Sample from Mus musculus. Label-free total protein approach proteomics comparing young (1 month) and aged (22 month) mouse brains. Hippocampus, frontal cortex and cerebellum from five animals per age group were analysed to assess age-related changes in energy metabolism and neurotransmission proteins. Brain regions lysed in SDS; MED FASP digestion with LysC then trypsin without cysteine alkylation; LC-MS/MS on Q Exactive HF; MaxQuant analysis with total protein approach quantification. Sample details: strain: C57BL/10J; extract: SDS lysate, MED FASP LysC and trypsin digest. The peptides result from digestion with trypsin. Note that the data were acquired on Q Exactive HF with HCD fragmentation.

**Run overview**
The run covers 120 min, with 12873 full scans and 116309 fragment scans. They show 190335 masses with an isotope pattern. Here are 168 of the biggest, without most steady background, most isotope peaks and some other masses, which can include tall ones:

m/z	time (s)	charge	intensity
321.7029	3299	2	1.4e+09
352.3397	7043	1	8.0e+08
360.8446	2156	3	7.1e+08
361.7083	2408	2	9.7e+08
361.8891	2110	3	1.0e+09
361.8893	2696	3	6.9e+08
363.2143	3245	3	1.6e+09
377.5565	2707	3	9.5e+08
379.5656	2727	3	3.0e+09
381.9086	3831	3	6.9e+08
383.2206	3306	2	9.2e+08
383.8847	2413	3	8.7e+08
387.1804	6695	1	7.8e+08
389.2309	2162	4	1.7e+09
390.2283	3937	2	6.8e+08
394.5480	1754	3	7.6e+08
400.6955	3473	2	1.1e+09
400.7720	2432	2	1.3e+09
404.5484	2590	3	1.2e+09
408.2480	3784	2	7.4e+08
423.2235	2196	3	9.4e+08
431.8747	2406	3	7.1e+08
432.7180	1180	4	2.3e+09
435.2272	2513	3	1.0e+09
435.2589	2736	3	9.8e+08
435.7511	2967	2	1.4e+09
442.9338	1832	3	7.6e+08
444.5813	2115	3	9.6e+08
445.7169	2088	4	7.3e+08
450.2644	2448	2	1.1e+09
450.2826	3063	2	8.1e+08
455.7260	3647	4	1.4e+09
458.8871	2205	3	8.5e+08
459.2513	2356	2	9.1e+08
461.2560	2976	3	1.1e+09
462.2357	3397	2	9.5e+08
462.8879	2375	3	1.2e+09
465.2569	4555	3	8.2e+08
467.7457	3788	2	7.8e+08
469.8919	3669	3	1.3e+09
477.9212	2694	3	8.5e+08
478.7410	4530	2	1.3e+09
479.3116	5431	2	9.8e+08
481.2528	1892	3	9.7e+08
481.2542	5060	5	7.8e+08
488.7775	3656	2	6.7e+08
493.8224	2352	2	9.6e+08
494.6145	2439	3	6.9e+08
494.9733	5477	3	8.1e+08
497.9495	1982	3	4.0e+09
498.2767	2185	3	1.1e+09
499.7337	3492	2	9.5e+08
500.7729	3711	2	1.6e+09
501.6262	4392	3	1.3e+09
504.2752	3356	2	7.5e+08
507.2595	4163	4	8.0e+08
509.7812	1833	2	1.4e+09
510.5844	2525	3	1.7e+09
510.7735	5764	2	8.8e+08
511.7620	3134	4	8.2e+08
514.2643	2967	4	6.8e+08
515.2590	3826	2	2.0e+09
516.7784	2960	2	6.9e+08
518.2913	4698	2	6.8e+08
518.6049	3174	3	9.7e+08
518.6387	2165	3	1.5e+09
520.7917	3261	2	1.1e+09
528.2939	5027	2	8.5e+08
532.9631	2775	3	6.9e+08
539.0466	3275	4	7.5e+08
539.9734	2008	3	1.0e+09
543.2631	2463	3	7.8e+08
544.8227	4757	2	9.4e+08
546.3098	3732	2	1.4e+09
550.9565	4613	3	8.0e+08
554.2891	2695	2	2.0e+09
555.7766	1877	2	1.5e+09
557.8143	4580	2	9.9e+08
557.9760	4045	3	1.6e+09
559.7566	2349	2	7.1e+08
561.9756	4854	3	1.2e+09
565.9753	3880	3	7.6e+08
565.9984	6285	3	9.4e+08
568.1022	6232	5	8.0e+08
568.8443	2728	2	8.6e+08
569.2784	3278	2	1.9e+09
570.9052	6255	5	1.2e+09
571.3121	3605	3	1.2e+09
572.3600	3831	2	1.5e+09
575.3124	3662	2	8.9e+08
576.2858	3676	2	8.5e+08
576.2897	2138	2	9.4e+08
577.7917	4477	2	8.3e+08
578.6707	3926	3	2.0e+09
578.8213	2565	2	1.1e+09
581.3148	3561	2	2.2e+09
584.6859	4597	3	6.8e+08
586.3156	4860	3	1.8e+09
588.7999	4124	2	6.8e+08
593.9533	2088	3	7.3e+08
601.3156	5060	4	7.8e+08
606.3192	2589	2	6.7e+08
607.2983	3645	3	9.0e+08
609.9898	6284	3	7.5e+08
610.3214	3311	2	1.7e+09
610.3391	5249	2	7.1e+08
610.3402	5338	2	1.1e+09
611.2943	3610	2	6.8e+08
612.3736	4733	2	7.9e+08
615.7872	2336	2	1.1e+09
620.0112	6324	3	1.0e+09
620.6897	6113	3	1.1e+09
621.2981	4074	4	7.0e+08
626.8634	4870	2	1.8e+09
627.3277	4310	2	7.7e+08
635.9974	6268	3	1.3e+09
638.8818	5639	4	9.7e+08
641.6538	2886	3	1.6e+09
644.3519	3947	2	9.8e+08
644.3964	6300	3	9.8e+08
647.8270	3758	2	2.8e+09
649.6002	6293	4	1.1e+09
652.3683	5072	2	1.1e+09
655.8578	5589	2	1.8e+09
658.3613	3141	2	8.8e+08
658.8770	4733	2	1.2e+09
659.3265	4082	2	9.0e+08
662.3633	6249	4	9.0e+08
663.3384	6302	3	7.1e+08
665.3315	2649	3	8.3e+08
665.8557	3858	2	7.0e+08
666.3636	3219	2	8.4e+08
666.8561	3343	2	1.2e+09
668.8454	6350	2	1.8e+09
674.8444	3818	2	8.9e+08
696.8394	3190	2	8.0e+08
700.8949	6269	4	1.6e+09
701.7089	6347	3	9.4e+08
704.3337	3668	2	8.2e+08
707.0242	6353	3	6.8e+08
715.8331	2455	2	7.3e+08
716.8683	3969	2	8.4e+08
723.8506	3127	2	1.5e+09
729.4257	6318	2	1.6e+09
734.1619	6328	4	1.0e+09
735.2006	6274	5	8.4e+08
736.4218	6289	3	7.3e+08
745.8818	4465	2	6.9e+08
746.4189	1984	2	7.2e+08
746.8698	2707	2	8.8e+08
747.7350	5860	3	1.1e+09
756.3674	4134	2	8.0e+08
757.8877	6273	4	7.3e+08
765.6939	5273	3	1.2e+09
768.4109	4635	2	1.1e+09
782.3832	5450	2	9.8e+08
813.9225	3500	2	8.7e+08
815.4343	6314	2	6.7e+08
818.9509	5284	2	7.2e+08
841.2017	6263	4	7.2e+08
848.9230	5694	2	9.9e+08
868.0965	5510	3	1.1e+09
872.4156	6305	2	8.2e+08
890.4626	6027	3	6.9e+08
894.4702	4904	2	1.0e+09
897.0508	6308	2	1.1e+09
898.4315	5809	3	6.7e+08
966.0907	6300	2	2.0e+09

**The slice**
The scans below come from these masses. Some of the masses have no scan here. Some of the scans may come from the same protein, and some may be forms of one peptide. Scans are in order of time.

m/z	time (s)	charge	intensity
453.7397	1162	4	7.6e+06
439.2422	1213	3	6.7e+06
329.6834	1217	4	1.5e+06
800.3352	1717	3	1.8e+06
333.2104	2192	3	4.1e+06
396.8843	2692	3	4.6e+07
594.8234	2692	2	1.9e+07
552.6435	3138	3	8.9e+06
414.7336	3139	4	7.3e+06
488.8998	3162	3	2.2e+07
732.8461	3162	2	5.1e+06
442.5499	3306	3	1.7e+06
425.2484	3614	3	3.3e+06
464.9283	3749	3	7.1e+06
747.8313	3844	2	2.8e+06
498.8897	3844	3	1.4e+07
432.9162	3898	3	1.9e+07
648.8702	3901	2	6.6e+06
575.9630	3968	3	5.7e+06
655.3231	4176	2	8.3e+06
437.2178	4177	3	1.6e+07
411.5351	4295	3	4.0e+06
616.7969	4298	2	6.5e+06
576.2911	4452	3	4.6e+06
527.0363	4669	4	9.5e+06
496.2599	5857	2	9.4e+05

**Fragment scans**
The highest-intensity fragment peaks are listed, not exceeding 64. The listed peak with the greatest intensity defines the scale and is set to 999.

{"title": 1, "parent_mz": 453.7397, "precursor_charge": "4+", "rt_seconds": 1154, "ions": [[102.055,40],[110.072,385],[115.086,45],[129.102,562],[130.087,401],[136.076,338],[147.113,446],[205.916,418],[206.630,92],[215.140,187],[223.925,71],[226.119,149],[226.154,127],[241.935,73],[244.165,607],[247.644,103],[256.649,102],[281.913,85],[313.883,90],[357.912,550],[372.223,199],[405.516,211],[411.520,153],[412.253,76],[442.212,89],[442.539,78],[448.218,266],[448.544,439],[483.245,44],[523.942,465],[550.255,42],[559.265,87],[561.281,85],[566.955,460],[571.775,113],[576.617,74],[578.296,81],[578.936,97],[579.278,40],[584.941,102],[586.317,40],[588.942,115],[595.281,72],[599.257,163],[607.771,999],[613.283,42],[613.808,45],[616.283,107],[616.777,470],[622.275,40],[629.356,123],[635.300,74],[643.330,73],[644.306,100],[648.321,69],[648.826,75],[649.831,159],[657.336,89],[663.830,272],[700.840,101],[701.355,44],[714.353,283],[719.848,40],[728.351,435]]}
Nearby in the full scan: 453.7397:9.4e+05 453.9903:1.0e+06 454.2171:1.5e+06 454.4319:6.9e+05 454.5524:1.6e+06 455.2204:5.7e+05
Proposed sequence: LEGGAERRGASAASSPAPK 80%
Ion assignments:
Imm-E 102.055
y1-18 129.102
y1-17 130.087
y1 147.113
y4^2+ 206.630
a2 215.140
y2-18 226.154
y2 244.165
y4 412.253
y17^3+ 523.942
y18^3+ 566.955
b12^2+ 578.296
y6 586.317
b13^2+ 613.808
b14-18^2+ 648.321
b14-17^2+ 648.826
b14^2+ 657.336
b15^2+ 700.840

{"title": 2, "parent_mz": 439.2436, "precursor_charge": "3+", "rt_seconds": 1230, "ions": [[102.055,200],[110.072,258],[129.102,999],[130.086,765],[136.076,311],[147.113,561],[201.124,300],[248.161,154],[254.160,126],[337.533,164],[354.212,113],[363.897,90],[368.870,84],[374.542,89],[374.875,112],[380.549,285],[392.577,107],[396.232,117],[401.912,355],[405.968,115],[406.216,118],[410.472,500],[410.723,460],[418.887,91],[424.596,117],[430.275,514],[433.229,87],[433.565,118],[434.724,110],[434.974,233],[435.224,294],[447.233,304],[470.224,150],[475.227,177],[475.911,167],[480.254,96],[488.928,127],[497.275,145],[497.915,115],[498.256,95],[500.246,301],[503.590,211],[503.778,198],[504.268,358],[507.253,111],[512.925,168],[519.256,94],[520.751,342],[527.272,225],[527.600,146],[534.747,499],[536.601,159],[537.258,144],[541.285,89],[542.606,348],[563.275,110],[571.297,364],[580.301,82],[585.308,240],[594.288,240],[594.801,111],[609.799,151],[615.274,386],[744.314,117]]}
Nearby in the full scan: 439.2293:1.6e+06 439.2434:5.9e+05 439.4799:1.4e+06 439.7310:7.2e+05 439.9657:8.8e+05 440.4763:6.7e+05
Proposed sequence: RPPEEQRLYK 99%
Ion assignments:
Imm-E 102.055
y1-18 129.102
y1-17 130.086
Imm-Y 136.076
y1 147.113
b2 254.160
y5^2+ 354.212
precursor-17^3+ 433.565
b7^2+ 447.233
b4 480.254
b8^2+ 503.778
y9-18^2+ 571.297
y9^2+ 580.301
b9^2+ 585.308

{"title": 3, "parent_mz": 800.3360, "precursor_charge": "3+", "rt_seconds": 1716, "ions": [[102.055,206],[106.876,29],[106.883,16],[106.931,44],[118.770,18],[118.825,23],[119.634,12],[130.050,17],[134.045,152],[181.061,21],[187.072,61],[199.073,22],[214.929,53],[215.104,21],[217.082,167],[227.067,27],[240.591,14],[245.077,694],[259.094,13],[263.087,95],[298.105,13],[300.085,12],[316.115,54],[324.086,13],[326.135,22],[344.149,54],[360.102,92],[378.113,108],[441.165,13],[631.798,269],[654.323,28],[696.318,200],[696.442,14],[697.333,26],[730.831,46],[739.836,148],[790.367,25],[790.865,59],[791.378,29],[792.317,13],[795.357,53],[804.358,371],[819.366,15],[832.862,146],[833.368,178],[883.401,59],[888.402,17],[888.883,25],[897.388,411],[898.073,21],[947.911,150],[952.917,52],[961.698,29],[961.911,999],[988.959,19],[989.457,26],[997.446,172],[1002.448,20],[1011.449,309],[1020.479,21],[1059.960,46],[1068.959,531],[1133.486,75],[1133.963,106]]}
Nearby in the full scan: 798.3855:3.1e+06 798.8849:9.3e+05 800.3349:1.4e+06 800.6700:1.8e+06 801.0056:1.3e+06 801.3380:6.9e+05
Proposed sequence: LYERRGGGSGGGDESEGEEVDED 90%
Ion assignments:
Imm-E 102.055
y1 134.045
EG internal 187.072
ES-18 internal 199.073
VD internal 215.104
ES internal 217.082
y2-18 245.077
EE internal 259.094
y2 263.087
EGE-18 internal 298.105
EGE internal 316.115
y3-18 360.102
y3 378.113
b13^2+ 631.798
b14^2+ 696.318
b15-18^2+ 730.831
b15^2+ 739.836
b16-18^2+ 795.357
b16^2+ 804.358
b17^2+ 832.862
b17^2+ isotope 833.368
b18-17^2+ 888.883
b18^2+ 897.388
b19^2+ 961.911
b20-18^2+ 1002.448
b20^2+ 1011.449
b21-18^2+ 1059.960
b21^2+ 1068.959
b22^2+ 1133.486

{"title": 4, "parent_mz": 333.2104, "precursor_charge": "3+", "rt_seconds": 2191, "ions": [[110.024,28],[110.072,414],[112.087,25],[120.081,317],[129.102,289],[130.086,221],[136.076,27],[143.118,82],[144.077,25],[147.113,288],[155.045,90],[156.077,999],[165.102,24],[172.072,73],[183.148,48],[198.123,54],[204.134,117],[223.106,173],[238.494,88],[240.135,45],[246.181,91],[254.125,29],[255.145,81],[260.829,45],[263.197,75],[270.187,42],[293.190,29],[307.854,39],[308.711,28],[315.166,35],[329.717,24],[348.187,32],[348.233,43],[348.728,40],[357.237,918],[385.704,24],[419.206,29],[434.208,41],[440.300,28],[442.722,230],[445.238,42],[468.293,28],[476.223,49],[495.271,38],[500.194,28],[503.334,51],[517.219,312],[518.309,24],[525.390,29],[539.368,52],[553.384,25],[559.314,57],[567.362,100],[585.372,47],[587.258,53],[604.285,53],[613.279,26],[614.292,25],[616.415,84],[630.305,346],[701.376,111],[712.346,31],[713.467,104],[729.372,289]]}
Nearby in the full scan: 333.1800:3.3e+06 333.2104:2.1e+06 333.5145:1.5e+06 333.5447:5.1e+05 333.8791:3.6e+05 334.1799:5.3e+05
Proposed sequence: NGIPIRTVK 99%
Ion assignments:
Imm-R-17 112.087
y1-18 129.102
y1-17 130.086
a2 144.077
y1 147.113
b2-17 155.045
b2 172.072
y6^3+ 238.494
y2 246.181
y5^2+ 308.711
y6-18^2+ 348.233
y6-17^2+ 348.728
y6^2+ 357.237
PIRT internal 468.293
y4 503.334
PIRTV internal 567.362
y5 616.415
y6 713.467

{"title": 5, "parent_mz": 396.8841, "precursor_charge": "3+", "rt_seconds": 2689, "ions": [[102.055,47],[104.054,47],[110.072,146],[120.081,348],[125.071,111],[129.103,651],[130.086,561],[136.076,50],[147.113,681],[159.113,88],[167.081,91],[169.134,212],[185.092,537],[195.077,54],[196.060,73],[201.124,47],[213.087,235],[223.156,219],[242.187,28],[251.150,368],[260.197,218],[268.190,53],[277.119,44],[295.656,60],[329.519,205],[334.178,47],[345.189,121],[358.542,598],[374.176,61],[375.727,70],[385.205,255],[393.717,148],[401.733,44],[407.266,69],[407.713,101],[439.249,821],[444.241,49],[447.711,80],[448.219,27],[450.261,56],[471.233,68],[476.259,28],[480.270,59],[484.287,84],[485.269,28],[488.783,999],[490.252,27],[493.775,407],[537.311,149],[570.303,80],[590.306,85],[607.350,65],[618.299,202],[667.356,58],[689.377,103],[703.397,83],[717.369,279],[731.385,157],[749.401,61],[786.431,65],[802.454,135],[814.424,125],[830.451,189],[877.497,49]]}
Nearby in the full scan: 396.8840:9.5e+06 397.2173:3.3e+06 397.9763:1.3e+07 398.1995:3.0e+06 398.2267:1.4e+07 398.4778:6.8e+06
Proposed sequence: DPVGREQFLK 99%
Ion assignments:
Imm-E 102.055
Imm-F 120.081
y1-18 129.103
y1-17 130.086
y1 147.113
a2 185.092
b2-18 195.077
b2 213.087
y2-18 242.187
y2 260.197
y9^3+ 358.542
y6-18^2+ 401.733
y3 407.266
y7^2+ 439.249
GREQ internal 471.233
y8-17^2+ 480.270
y8^2+ 488.783
y9^2+ 537.311
PVGREQ internal 667.356
y6-18 802.454
y7 877.497

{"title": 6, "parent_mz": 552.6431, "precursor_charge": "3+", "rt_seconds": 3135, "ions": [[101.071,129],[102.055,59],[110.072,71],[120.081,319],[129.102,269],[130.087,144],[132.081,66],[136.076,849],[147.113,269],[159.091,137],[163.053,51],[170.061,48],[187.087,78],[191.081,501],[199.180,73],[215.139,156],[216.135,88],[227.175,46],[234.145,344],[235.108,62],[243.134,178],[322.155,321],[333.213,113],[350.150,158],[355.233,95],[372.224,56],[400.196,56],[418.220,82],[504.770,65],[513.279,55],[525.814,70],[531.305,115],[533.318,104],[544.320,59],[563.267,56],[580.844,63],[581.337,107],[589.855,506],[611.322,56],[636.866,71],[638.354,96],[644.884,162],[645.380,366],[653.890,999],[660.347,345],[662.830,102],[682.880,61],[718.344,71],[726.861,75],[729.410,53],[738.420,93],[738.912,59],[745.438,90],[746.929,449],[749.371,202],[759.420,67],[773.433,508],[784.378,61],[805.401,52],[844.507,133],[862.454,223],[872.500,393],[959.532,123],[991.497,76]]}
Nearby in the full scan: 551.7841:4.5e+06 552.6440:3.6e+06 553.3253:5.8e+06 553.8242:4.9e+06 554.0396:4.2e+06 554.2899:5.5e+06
Proposed sequence: YWQIQLDRHRLK 99%
Ion assignments:
Imm-Q 101.071
Imm-H 110.072
y1-18 129.102
y1-17 130.087
Imm-Y 136.076
y1 147.113
Imm-W 159.091
a2 322.155
b2 350.150
y5^2+ 355.233
y8^2+ 533.318
y9^2+ 589.855
y10-18^2+ 644.884
y10-17^2+ 645.380
y10^2+ 653.890
y11-17^2+ 738.420
y11^2+ 746.929
Probably mixed in: RQDLFIVSK (2+, m/z 553.32): y2 234.145, y3 333.213, b3 400.196, b4 513.279, b5 660.347, b6 773.433, b7 872.500, b8 959.532

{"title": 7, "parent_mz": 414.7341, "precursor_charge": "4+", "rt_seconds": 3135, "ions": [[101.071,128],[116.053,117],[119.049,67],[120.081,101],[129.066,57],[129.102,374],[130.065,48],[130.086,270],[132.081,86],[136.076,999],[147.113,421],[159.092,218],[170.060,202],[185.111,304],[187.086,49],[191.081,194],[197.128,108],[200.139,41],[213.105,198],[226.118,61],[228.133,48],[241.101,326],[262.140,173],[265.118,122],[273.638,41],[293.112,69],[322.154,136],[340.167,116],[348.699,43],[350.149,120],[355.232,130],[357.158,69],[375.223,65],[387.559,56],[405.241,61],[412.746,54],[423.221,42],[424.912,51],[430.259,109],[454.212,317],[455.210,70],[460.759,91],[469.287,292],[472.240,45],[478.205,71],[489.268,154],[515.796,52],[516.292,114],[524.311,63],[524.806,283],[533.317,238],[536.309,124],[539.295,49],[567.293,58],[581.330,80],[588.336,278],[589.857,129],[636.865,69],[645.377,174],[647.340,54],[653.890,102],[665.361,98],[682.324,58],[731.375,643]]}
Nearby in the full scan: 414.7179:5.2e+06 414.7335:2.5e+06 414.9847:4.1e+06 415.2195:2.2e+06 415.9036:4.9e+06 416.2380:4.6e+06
The same neutral mass as scan 6, in a different charge state and at about the same time. Recurring here: scan 6's b2, y1, y5^2+, y8^2+, y9^2+ and y10^2+.
Proposed sequence: YWQIQLDRHRLK 99%
Ion assignments:
Imm-Q 101.071
y1-18 129.102
y1-17 130.086
Imm-Y 136.076
y1 147.113
Imm-W 159.092
y3-17^2+ 200.139
a2 322.154
b2 350.149
y5^2+ 355.232
y6^2+ 412.746
y7^2+ 469.287
b3 478.205
y8-18^2+ 524.311
y8-17^2+ 524.806
y8^2+ 533.317
y9^2+ 589.857
y10-17^2+ 645.377
y10^2+ 653.890

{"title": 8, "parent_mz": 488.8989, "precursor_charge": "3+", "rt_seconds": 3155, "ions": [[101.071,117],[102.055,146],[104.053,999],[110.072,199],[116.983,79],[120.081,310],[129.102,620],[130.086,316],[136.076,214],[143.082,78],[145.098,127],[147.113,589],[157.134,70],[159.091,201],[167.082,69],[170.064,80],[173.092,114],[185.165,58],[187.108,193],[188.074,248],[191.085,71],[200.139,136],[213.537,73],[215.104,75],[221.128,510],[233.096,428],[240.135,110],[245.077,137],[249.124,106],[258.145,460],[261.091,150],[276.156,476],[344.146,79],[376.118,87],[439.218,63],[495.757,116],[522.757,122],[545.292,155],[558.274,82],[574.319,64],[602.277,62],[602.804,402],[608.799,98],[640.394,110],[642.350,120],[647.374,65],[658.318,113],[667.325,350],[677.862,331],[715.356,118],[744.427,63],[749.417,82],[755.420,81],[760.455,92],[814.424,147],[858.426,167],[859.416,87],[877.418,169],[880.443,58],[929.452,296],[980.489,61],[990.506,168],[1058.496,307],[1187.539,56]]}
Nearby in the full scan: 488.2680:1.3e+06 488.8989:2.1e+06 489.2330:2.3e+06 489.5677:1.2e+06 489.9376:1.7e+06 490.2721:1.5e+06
Proposed sequence: MEDVIARMQDEK 99%
Ion assignments:
Imm-Q 101.071
Imm-E 102.055
Imm-M 104.053
y1-18 129.102
y1-17 130.086
y1 147.113
DV-28 internal 187.108
DV internal 215.104
a2 233.096
ED internal 245.077
y2-18 258.145
b2 261.091
y2 276.156
EDV internal 344.146
b3 376.118
y7^2+ 439.218
y8^2+ 495.757
y9^2+ 545.292
y10^2+ 602.804
y11-18^2+ 658.318
y11^2+ 667.325
y7-18 859.416
y7 877.418
y8 990.506

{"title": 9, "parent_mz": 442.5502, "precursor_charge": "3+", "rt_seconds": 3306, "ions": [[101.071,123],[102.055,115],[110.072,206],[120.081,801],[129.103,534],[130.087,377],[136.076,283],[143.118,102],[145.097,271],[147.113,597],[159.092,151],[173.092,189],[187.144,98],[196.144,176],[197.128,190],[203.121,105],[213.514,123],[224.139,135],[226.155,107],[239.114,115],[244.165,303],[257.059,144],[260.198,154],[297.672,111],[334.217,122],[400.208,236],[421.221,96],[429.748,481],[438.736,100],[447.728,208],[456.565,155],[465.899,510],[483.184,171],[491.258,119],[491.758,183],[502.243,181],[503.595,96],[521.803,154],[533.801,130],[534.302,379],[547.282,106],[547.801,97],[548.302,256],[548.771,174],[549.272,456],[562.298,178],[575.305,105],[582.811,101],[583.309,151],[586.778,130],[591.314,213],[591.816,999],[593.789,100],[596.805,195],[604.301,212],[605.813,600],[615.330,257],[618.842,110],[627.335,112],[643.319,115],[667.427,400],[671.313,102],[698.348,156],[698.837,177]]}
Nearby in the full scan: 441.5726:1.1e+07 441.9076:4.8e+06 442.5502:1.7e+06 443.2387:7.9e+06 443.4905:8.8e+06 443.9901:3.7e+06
Proposed sequence: RWGFGM[+15.9949]DEALK 99%
Ion assignments:
Imm-E 102.055
Imm-F 120.081
y1-18 129.103
y1-17 130.087
y1 147.113
Imm-W 159.092
y2 260.198
b3 400.208
b4 547.282
y5 575.305
b5 604.301

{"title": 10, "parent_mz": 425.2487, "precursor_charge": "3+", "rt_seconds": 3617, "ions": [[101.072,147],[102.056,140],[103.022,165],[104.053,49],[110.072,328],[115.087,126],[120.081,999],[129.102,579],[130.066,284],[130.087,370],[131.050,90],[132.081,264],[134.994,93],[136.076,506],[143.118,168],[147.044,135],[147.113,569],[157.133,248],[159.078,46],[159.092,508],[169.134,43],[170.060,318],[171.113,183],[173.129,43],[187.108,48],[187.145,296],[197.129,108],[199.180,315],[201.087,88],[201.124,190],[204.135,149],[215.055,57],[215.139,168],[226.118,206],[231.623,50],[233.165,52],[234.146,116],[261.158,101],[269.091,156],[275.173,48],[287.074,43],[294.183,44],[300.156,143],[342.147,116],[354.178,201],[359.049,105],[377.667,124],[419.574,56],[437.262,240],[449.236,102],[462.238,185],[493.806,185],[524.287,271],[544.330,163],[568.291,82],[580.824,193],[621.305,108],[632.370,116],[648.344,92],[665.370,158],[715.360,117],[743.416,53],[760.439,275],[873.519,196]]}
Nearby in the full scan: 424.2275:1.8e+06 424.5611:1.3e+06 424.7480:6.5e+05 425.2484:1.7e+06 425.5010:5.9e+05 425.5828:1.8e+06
Proposed sequence: WTLLQERVTK 99%
Ion assignments:
Imm-Q 101.072
Imm-E 102.056
y1-18 129.102
y1-17 130.087
y1 147.113
Imm-W 159.092
precursor-17^3+ 419.574
y7^2+ 437.262
y8^2+ 493.806
y9^2+ 544.330
y5 632.370
y6-17 743.416
y6 760.439
y7 873.519

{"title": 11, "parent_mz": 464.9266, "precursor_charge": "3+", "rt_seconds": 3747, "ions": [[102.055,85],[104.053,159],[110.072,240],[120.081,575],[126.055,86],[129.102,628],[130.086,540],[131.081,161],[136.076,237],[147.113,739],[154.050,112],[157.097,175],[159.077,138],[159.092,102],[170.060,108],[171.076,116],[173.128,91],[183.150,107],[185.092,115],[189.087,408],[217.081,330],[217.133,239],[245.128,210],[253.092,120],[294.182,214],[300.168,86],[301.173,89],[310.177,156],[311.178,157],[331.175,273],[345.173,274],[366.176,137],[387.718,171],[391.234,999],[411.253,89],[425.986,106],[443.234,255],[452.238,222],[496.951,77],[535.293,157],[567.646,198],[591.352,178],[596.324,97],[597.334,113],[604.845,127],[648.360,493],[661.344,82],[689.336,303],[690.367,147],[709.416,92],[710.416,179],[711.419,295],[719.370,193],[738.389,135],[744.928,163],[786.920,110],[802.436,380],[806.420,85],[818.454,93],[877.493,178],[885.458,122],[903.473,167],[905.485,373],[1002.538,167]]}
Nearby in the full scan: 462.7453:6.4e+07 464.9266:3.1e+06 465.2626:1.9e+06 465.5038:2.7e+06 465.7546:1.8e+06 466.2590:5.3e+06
Proposed sequence: PSYRNAITVPFK 99%
Ion assignments:
Imm-F 120.081
y1-18 129.102
y1-17 130.086
Imm-Y 136.076
y1 147.113
a2 157.097
b2 185.092
PF-28 internal 217.133
PF internal 245.128
y2 294.182
b6^2+ 345.173
y3 391.234
b8-18^2+ 443.234
b8^2+ 452.238
y5 591.352
y10^2+ 604.845
y11^2+ 648.360
a6 661.344
b6 689.336
b8-18 885.458
b8 903.473
b9 1002.538

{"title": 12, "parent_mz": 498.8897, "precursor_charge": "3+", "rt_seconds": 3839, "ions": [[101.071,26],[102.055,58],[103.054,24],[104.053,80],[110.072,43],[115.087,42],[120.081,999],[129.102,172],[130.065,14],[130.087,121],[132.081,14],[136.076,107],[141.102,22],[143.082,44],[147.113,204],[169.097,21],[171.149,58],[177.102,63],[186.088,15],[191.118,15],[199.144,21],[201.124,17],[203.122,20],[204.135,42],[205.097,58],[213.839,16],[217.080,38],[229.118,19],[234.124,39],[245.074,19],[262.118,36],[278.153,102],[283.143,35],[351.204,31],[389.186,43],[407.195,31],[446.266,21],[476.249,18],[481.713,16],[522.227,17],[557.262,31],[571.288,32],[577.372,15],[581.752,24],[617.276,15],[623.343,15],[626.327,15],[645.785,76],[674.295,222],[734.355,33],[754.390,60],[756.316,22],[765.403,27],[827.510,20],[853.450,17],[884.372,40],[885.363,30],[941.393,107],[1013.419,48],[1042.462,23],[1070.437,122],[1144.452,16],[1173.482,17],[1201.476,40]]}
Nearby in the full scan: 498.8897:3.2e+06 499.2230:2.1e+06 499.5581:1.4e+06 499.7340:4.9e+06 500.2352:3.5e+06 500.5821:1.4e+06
Proposed sequence: FGGAFCRYADEMK 99%
Ion assignments:
Imm-E 102.055
Imm-M 104.053
Imm-F 120.081
y1-18 129.102
y1-17 130.087
Imm-Y 136.076
y1 147.113
a2 177.102
GGA internal 186.088
b2 205.097
a3 234.124
b3 262.118
y2 278.153
y3-18 389.186
y3 407.195
y4 522.227
y9^2+ 581.752
y10^2+ 617.276
y11^2+ 645.785
y12^2+ 674.295
y6 756.316
b8-17 885.363
b10-18 1070.437

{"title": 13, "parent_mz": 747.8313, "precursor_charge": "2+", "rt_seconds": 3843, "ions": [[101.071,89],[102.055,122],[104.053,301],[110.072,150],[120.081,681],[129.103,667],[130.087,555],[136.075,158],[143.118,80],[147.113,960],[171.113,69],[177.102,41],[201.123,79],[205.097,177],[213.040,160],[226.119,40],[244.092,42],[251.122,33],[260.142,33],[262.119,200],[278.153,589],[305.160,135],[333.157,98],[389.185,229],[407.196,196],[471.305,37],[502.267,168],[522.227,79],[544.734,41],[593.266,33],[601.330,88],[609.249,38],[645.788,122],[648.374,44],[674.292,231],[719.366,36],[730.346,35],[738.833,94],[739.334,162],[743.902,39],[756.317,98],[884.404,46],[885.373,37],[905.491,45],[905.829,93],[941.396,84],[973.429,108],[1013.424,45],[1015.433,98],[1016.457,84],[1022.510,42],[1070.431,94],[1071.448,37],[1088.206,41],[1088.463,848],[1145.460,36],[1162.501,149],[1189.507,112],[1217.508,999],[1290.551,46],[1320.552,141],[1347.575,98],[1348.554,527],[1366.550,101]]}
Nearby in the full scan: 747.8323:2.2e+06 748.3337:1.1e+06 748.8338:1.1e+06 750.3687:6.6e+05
Same neutral mass as scan 12, at another charge and at about the same time. Recurring here: that scan's b3, y1, y2, y3, y4, y6, y11^2+ and y12^2+.
Proposed sequence: FGGAFCRYADEMK 99%
Ion assignments:
Imm-E 102.055
Imm-M 104.053
Imm-F 120.081
y1-18 129.103
y1-17 130.087
Imm-Y 136.075
y1 147.113
a2 177.102
b2 205.097
y2-18 260.142
b3 262.119
y2 278.153
a4 305.160
b4 333.157
y3-18 389.185
y3 407.196
y4 522.227
b10^2+ 544.734
y5 593.266
b11^2+ 609.249
y11^2+ 645.788
y12^2+ 674.292
precursor-18^2+ 738.833
b7 739.334
y6 756.317
b8-18 884.404
b8-17 885.373
b9 973.429
y8 1015.433
b10-18 1070.431
b10-17 1071.448
b10 1088.463
y9-17 1145.460
y9 1162.501
a11 1189.507
b11 1217.508
y11 1290.551
a12 1320.552
y12 1347.575
b12 1348.554

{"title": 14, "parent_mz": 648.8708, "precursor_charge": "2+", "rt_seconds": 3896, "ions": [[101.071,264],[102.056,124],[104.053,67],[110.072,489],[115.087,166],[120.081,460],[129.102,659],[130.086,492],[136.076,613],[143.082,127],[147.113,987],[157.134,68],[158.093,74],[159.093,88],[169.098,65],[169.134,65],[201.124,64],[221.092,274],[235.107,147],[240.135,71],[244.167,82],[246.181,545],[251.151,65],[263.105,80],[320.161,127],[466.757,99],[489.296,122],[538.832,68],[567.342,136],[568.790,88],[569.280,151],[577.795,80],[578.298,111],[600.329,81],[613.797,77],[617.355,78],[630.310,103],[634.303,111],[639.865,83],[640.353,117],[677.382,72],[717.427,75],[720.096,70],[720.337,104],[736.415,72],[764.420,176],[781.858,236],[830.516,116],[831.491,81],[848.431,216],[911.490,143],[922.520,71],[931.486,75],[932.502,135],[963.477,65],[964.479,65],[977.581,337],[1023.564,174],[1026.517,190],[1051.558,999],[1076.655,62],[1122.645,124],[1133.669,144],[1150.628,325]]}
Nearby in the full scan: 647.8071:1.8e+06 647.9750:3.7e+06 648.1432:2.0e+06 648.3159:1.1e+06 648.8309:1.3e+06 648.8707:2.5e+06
Proposed sequence: YGVFLRVSEVK 99%
Ion assignments:
Imm-E 102.056
Imm-F 120.081
y1-18 129.102
y1-17 130.086
Imm-Y 136.076
y1 147.113
b2 221.092
y2 246.181
b3 320.161
y8^2+ 489.296
y9^2+ 538.832
y10^2+ 567.342
precursor-18^2+ 639.865
precursor-17^2+ 640.353
y6 717.427
b6 736.415
y7 830.516
b8 922.520
y8 977.581
a9 1023.564
b9 1051.558
y9 1076.655
y10 1133.669
b10 1150.628

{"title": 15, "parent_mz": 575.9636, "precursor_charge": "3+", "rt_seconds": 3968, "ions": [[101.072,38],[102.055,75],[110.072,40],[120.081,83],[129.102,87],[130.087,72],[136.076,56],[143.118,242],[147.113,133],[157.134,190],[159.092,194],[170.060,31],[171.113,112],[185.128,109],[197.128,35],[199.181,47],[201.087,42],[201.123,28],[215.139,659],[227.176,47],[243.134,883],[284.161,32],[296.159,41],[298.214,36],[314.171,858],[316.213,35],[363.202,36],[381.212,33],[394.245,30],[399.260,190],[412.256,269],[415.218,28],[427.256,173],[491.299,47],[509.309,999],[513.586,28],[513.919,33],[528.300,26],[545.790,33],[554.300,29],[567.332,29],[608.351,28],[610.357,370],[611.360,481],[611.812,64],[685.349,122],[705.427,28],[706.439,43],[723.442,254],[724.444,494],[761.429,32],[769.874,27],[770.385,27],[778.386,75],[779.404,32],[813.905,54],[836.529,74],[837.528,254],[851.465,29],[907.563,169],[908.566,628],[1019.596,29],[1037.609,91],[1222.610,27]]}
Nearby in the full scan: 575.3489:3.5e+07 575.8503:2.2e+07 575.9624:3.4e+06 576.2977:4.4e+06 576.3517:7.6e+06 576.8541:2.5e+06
Proposed sequence: VAWFDQQNGRTYLK 90%
Ion assignments:
Imm-Q 101.072
Imm-F 120.081
y1-18 129.102
y1-17 130.087
Imm-Y 136.076
a2 143.118
y1 147.113
Imm-W 159.092
b2 171.113
y9-17^2+ 545.790
y9^2+ 554.300
y10^2+ 611.812
y11^2+ 685.349
y12-17^2+ 769.874
y12^2+ 778.386
y13^2+ 813.905
y7 851.465
y10 1222.610
Probably mixed in: LEAIITPPPAK (2+, m/z 575.35): b2 243.134, b3 314.171, y4 412.256, b4 427.256, y5 509.309, y6 610.357, y7 723.442, y8 836.529, y9 907.563

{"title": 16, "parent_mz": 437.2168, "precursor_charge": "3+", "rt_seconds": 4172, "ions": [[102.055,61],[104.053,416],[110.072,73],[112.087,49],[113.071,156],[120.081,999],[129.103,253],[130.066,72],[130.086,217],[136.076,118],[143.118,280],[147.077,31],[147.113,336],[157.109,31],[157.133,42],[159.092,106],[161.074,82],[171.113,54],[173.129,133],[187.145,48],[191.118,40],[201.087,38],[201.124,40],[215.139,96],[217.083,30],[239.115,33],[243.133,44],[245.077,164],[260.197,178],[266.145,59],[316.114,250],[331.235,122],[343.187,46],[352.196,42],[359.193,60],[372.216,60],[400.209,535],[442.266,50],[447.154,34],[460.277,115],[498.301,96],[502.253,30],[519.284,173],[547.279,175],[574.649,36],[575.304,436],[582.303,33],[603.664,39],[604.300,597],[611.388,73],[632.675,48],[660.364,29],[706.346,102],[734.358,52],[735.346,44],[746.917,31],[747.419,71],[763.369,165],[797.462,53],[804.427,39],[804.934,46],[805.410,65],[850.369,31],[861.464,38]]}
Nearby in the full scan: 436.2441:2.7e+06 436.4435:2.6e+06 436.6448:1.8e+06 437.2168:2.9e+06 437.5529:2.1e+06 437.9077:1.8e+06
Compared with scan 9, this peptide measures about 16.00 Da lighter. Shared peaks include scan 9's b3, b4, b5, y1, y2 and y5.
Proposed sequence: RWGFGMDEALK 99%
Ion assignments:
Imm-E 102.055
Imm-M 104.053
Imm-R-17 112.087
Imm-F 120.081
y1-18 129.103
y1-17 130.086
y1 147.113
Imm-W 159.092
EA internal 201.087
DE-28 internal 217.083
DE internal 245.077
y2 260.197
DEA internal 316.114
y3 331.235
b2 343.187
a3 372.216
b3 400.209
y4-18 442.266
MDEA internal 447.154
y4 460.277
a4 519.284
b4 547.279
y5 575.304
b5 604.300
y6 706.346
b6 735.346
y7 763.369
b7 850.369

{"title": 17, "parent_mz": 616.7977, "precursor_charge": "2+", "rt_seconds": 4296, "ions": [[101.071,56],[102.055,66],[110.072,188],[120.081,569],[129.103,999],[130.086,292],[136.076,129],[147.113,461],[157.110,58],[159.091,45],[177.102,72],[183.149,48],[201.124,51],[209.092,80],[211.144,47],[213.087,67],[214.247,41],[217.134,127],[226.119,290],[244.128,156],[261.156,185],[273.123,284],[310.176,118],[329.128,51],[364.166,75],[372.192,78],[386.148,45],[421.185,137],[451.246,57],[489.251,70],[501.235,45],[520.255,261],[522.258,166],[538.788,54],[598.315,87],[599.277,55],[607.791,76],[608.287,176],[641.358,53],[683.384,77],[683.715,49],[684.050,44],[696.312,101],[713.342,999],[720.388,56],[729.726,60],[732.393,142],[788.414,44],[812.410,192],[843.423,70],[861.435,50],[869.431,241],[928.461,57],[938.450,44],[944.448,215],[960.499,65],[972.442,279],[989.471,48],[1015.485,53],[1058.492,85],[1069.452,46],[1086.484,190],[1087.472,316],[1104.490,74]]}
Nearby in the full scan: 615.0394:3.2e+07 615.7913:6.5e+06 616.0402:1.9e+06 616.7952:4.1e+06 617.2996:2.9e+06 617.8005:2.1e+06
Proposed sequence: RFFFDVGCNK 99%
Ion assignments:
Imm-F 120.081
y1-18 129.103
y1-17 130.086
y1 147.113
y2-17 244.128
y2 261.156
y3 364.166
y4 421.185
b3 451.246
y5 520.255
b4 598.315
precursor-18^2+ 607.791
precursor-17^2+ 608.287
b5-17 696.312
b5 713.342
b6 812.410
b7 869.431
a8 944.448
b8 972.442
a9 1058.492
b9-17 1069.452
b9 1086.484

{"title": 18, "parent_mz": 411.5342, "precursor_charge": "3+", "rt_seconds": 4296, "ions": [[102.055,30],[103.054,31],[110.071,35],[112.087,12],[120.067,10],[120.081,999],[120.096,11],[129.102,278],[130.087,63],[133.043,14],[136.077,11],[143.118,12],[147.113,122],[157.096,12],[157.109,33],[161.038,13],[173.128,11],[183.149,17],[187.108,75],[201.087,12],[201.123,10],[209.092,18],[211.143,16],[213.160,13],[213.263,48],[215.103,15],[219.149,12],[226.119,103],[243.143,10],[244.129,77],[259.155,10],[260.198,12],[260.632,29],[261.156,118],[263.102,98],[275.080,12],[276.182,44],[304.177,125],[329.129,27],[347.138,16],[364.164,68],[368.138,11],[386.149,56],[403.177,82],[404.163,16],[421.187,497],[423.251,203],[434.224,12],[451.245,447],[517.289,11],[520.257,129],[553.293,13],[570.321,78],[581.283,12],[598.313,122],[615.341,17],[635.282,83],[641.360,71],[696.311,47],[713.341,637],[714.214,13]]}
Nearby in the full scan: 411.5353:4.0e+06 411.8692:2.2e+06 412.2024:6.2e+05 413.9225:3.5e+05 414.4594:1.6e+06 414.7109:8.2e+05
The same neutral mass as scan 17, at another charge and at about the same time. Recurring here: scan 17's b3, b4, b5, y1, y2, y3, y4 and y5.
Proposed sequence: RFFFDVGCNK 99%
Ion assignments:
Imm-R-17 112.087
Imm-F 120.081
y1-18 129.102
y1-17 130.087
GC-28 internal 133.043
y1 147.113
VG internal 157.096
GC internal 161.038
DV-28 internal 187.108
DV internal 215.103
y2-17 244.129
y5^2+ 260.632
y2 261.156
FD internal 263.102
GCN internal 275.080
a2 276.182
b2 304.177
y3-17 347.138
y3 364.164
y4-18 403.177
y4-17 404.163
y4 421.187
a3 423.251
b3 451.245
y5 520.257
a4 570.321
b4-17 581.283
b4 598.313
y6 635.282
b5-17 696.311
b5 713.341

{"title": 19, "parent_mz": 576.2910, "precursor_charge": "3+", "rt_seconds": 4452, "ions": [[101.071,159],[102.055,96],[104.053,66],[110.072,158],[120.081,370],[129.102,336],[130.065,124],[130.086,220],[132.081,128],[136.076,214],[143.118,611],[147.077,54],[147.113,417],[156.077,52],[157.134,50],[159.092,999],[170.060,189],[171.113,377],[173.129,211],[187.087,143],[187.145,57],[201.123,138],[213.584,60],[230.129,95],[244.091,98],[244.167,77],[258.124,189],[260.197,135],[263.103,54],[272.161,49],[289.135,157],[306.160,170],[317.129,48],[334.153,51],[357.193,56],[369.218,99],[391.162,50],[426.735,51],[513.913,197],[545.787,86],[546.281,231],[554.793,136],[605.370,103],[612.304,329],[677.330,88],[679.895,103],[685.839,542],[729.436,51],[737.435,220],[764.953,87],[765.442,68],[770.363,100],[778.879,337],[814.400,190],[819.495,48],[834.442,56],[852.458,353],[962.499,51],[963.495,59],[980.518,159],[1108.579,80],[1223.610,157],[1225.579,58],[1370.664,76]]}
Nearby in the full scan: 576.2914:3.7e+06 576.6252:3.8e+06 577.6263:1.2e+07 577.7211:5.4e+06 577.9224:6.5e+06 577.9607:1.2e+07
Against scan 15, this peptide measures about 0.98 Da heavier. The peaks in common include that scan's b2 and y1. Moved by the same mass, divided by the ion's charge: scan 15's y7 to 852.458, y9^2+ to 554.793, y10 to 1223.610, y10^2+ to 612.304, y11^2+ to 685.839.
Proposed sequence: VAWFDQQN[+0.9840]GRTYLK 99%
Ion assignments:
Imm-Q 101.071
Imm-F 120.081
y1-18 129.102
y1-17 130.086
Imm-Y 136.076
a2 143.118
y1 147.113
Imm-W 159.092
b2 171.113
AW-28 internal 230.129
DQ internal 244.091
AW internal 258.124
y2 260.197
FD internal 263.103
WF-28 internal 306.160
WF internal 334.153
b3 357.193
y6^2+ 369.218
FDQ internal 391.162
y7^2+ 426.735
y9-18^2+ 545.787
y9-17^2+ 546.281
y9^2+ 554.793
y10^2+ 612.304
y11-17^2+ 677.330
y11^2+ 685.839
y6 737.435
y12-17^2+ 770.363
y12^2+ 778.879
y13^2+ 814.400
y7-18 834.442
y7 852.458
y8-18 962.499
y8-17 963.495
y8 980.518
y9 1108.579
y10 1223.610
y11 1370.664

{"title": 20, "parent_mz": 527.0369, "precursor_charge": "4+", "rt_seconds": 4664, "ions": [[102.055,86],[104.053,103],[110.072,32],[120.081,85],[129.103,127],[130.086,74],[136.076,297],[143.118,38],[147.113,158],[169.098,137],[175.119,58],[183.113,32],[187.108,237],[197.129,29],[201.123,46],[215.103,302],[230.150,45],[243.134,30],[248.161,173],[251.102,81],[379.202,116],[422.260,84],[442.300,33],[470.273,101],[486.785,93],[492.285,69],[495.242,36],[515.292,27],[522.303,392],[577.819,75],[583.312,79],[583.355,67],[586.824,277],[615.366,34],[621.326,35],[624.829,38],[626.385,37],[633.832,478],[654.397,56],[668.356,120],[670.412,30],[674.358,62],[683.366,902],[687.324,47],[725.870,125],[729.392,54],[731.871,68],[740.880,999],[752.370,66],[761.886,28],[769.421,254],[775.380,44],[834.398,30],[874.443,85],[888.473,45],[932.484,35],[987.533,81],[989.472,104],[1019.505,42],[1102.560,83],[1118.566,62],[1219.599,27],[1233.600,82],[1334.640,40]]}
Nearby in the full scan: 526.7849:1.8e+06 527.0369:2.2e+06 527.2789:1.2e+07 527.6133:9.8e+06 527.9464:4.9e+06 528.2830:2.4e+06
Proposed sequence: ARLELADYEAESLARLQR picked at isotope +1 99%
Ion assignments:
Imm-E 102.055
Imm-Y 136.076
y1 175.119
y7^2+ 422.260
b4 470.273
y8^2+ 486.785
y9^2+ 522.303
y10-18^2+ 577.819
b5 583.355
y10^2+ 586.824
b6 654.397
y11^2+ 668.356
y12^2+ 725.870
b7 769.421
b8 932.484

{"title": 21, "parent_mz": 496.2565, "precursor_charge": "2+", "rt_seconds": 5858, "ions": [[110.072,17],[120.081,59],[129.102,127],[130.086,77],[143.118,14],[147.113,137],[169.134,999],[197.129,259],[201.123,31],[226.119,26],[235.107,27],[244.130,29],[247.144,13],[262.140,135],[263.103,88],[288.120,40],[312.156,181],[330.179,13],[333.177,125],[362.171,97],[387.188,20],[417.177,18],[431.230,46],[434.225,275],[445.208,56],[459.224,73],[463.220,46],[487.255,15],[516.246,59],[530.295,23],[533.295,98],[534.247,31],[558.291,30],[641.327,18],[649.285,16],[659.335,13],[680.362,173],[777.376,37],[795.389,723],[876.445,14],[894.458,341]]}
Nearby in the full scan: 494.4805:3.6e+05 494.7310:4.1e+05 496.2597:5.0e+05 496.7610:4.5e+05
Proposed sequence: TM[+15.9949]LPVGCVR 40%; alternatively M[+15.9949]RIQNADK 15%
More than one sequence is compatible with the scan.
Ion assignments (top candidate):
b3 362.171
a4 431.230
b4 459.224
a5 530.295
b5 558.291

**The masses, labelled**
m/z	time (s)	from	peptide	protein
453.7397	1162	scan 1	LEGGAERRGASAASSPAPK (uncertain)	H1f10, if the peptide is right
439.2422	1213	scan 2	RPPEEQRLYK	Elob
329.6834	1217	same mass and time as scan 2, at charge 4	RPPEEQRLYK	Elob
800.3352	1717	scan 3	LYERRGGGSGGGDESEGEEVDED	Purb
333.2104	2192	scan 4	NGIPIRTVK	Rgs7
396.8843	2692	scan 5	DPVGREQFLK	Rgs7
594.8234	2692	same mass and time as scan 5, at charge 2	DPVGREQFLK	Rgs7
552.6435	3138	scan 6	YWQIQLDRHRLK	Rgs7
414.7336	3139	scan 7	YWQIQLDRHRLK	Rgs7
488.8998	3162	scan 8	MEDVIARMQDEK	Rgs7
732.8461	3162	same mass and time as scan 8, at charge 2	MEDVIARMQDEK	Rgs7
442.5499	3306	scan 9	RWGFGM[+15.9949]DEALK	Rgs7
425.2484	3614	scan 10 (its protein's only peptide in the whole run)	WTLLQERVTK	Sorcs2 (rests on one peptide)
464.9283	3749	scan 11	PSYRNAITVPFK	Purb
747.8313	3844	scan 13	FGGAFCRYADEMK	Purb
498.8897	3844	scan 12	FGGAFCRYADEMK	Purb
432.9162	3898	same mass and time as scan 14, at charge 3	YGVFLRVSEVK	Purb
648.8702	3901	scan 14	YGVFLRVSEVK	Purb
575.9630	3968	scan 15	VAWFDQQNGRTYLK	H1f10
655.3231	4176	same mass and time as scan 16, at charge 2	RWGFGMDEALK	Rgs7
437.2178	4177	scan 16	RWGFGMDEALK	Rgs7
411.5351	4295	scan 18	RFFFDVGCNK	Purb
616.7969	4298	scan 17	RFFFDVGCNK	Purb
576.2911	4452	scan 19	VAWFDQQN[+0.9840]GRTYLK	H1f10
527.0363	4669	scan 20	ARLELADYEAESLARLQR picked at isotope +1	Rgs7
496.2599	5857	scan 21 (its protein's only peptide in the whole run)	TM[+15.9949]LPVGCVR (only a guess)	Flcn, if the peptide is right (rests on one peptide)

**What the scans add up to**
- Scans 3, 11, 12, 13, 14, 17 and 18: 5 peptides of Transcriptional regulator protein Pur-beta (Purb, O35295). These scans cover residues 243-275, 280-292 and 302-324 of its 324 residues.
- Scans 4, 5, 6, 7, 8, 9, 16 and 20: 6 peptides of Regulator of G-protein signaling 7 (Rgs7, O54829). These scans cover residues 27-47, 141-158, 264-275 and 329-349 of its 469 residues.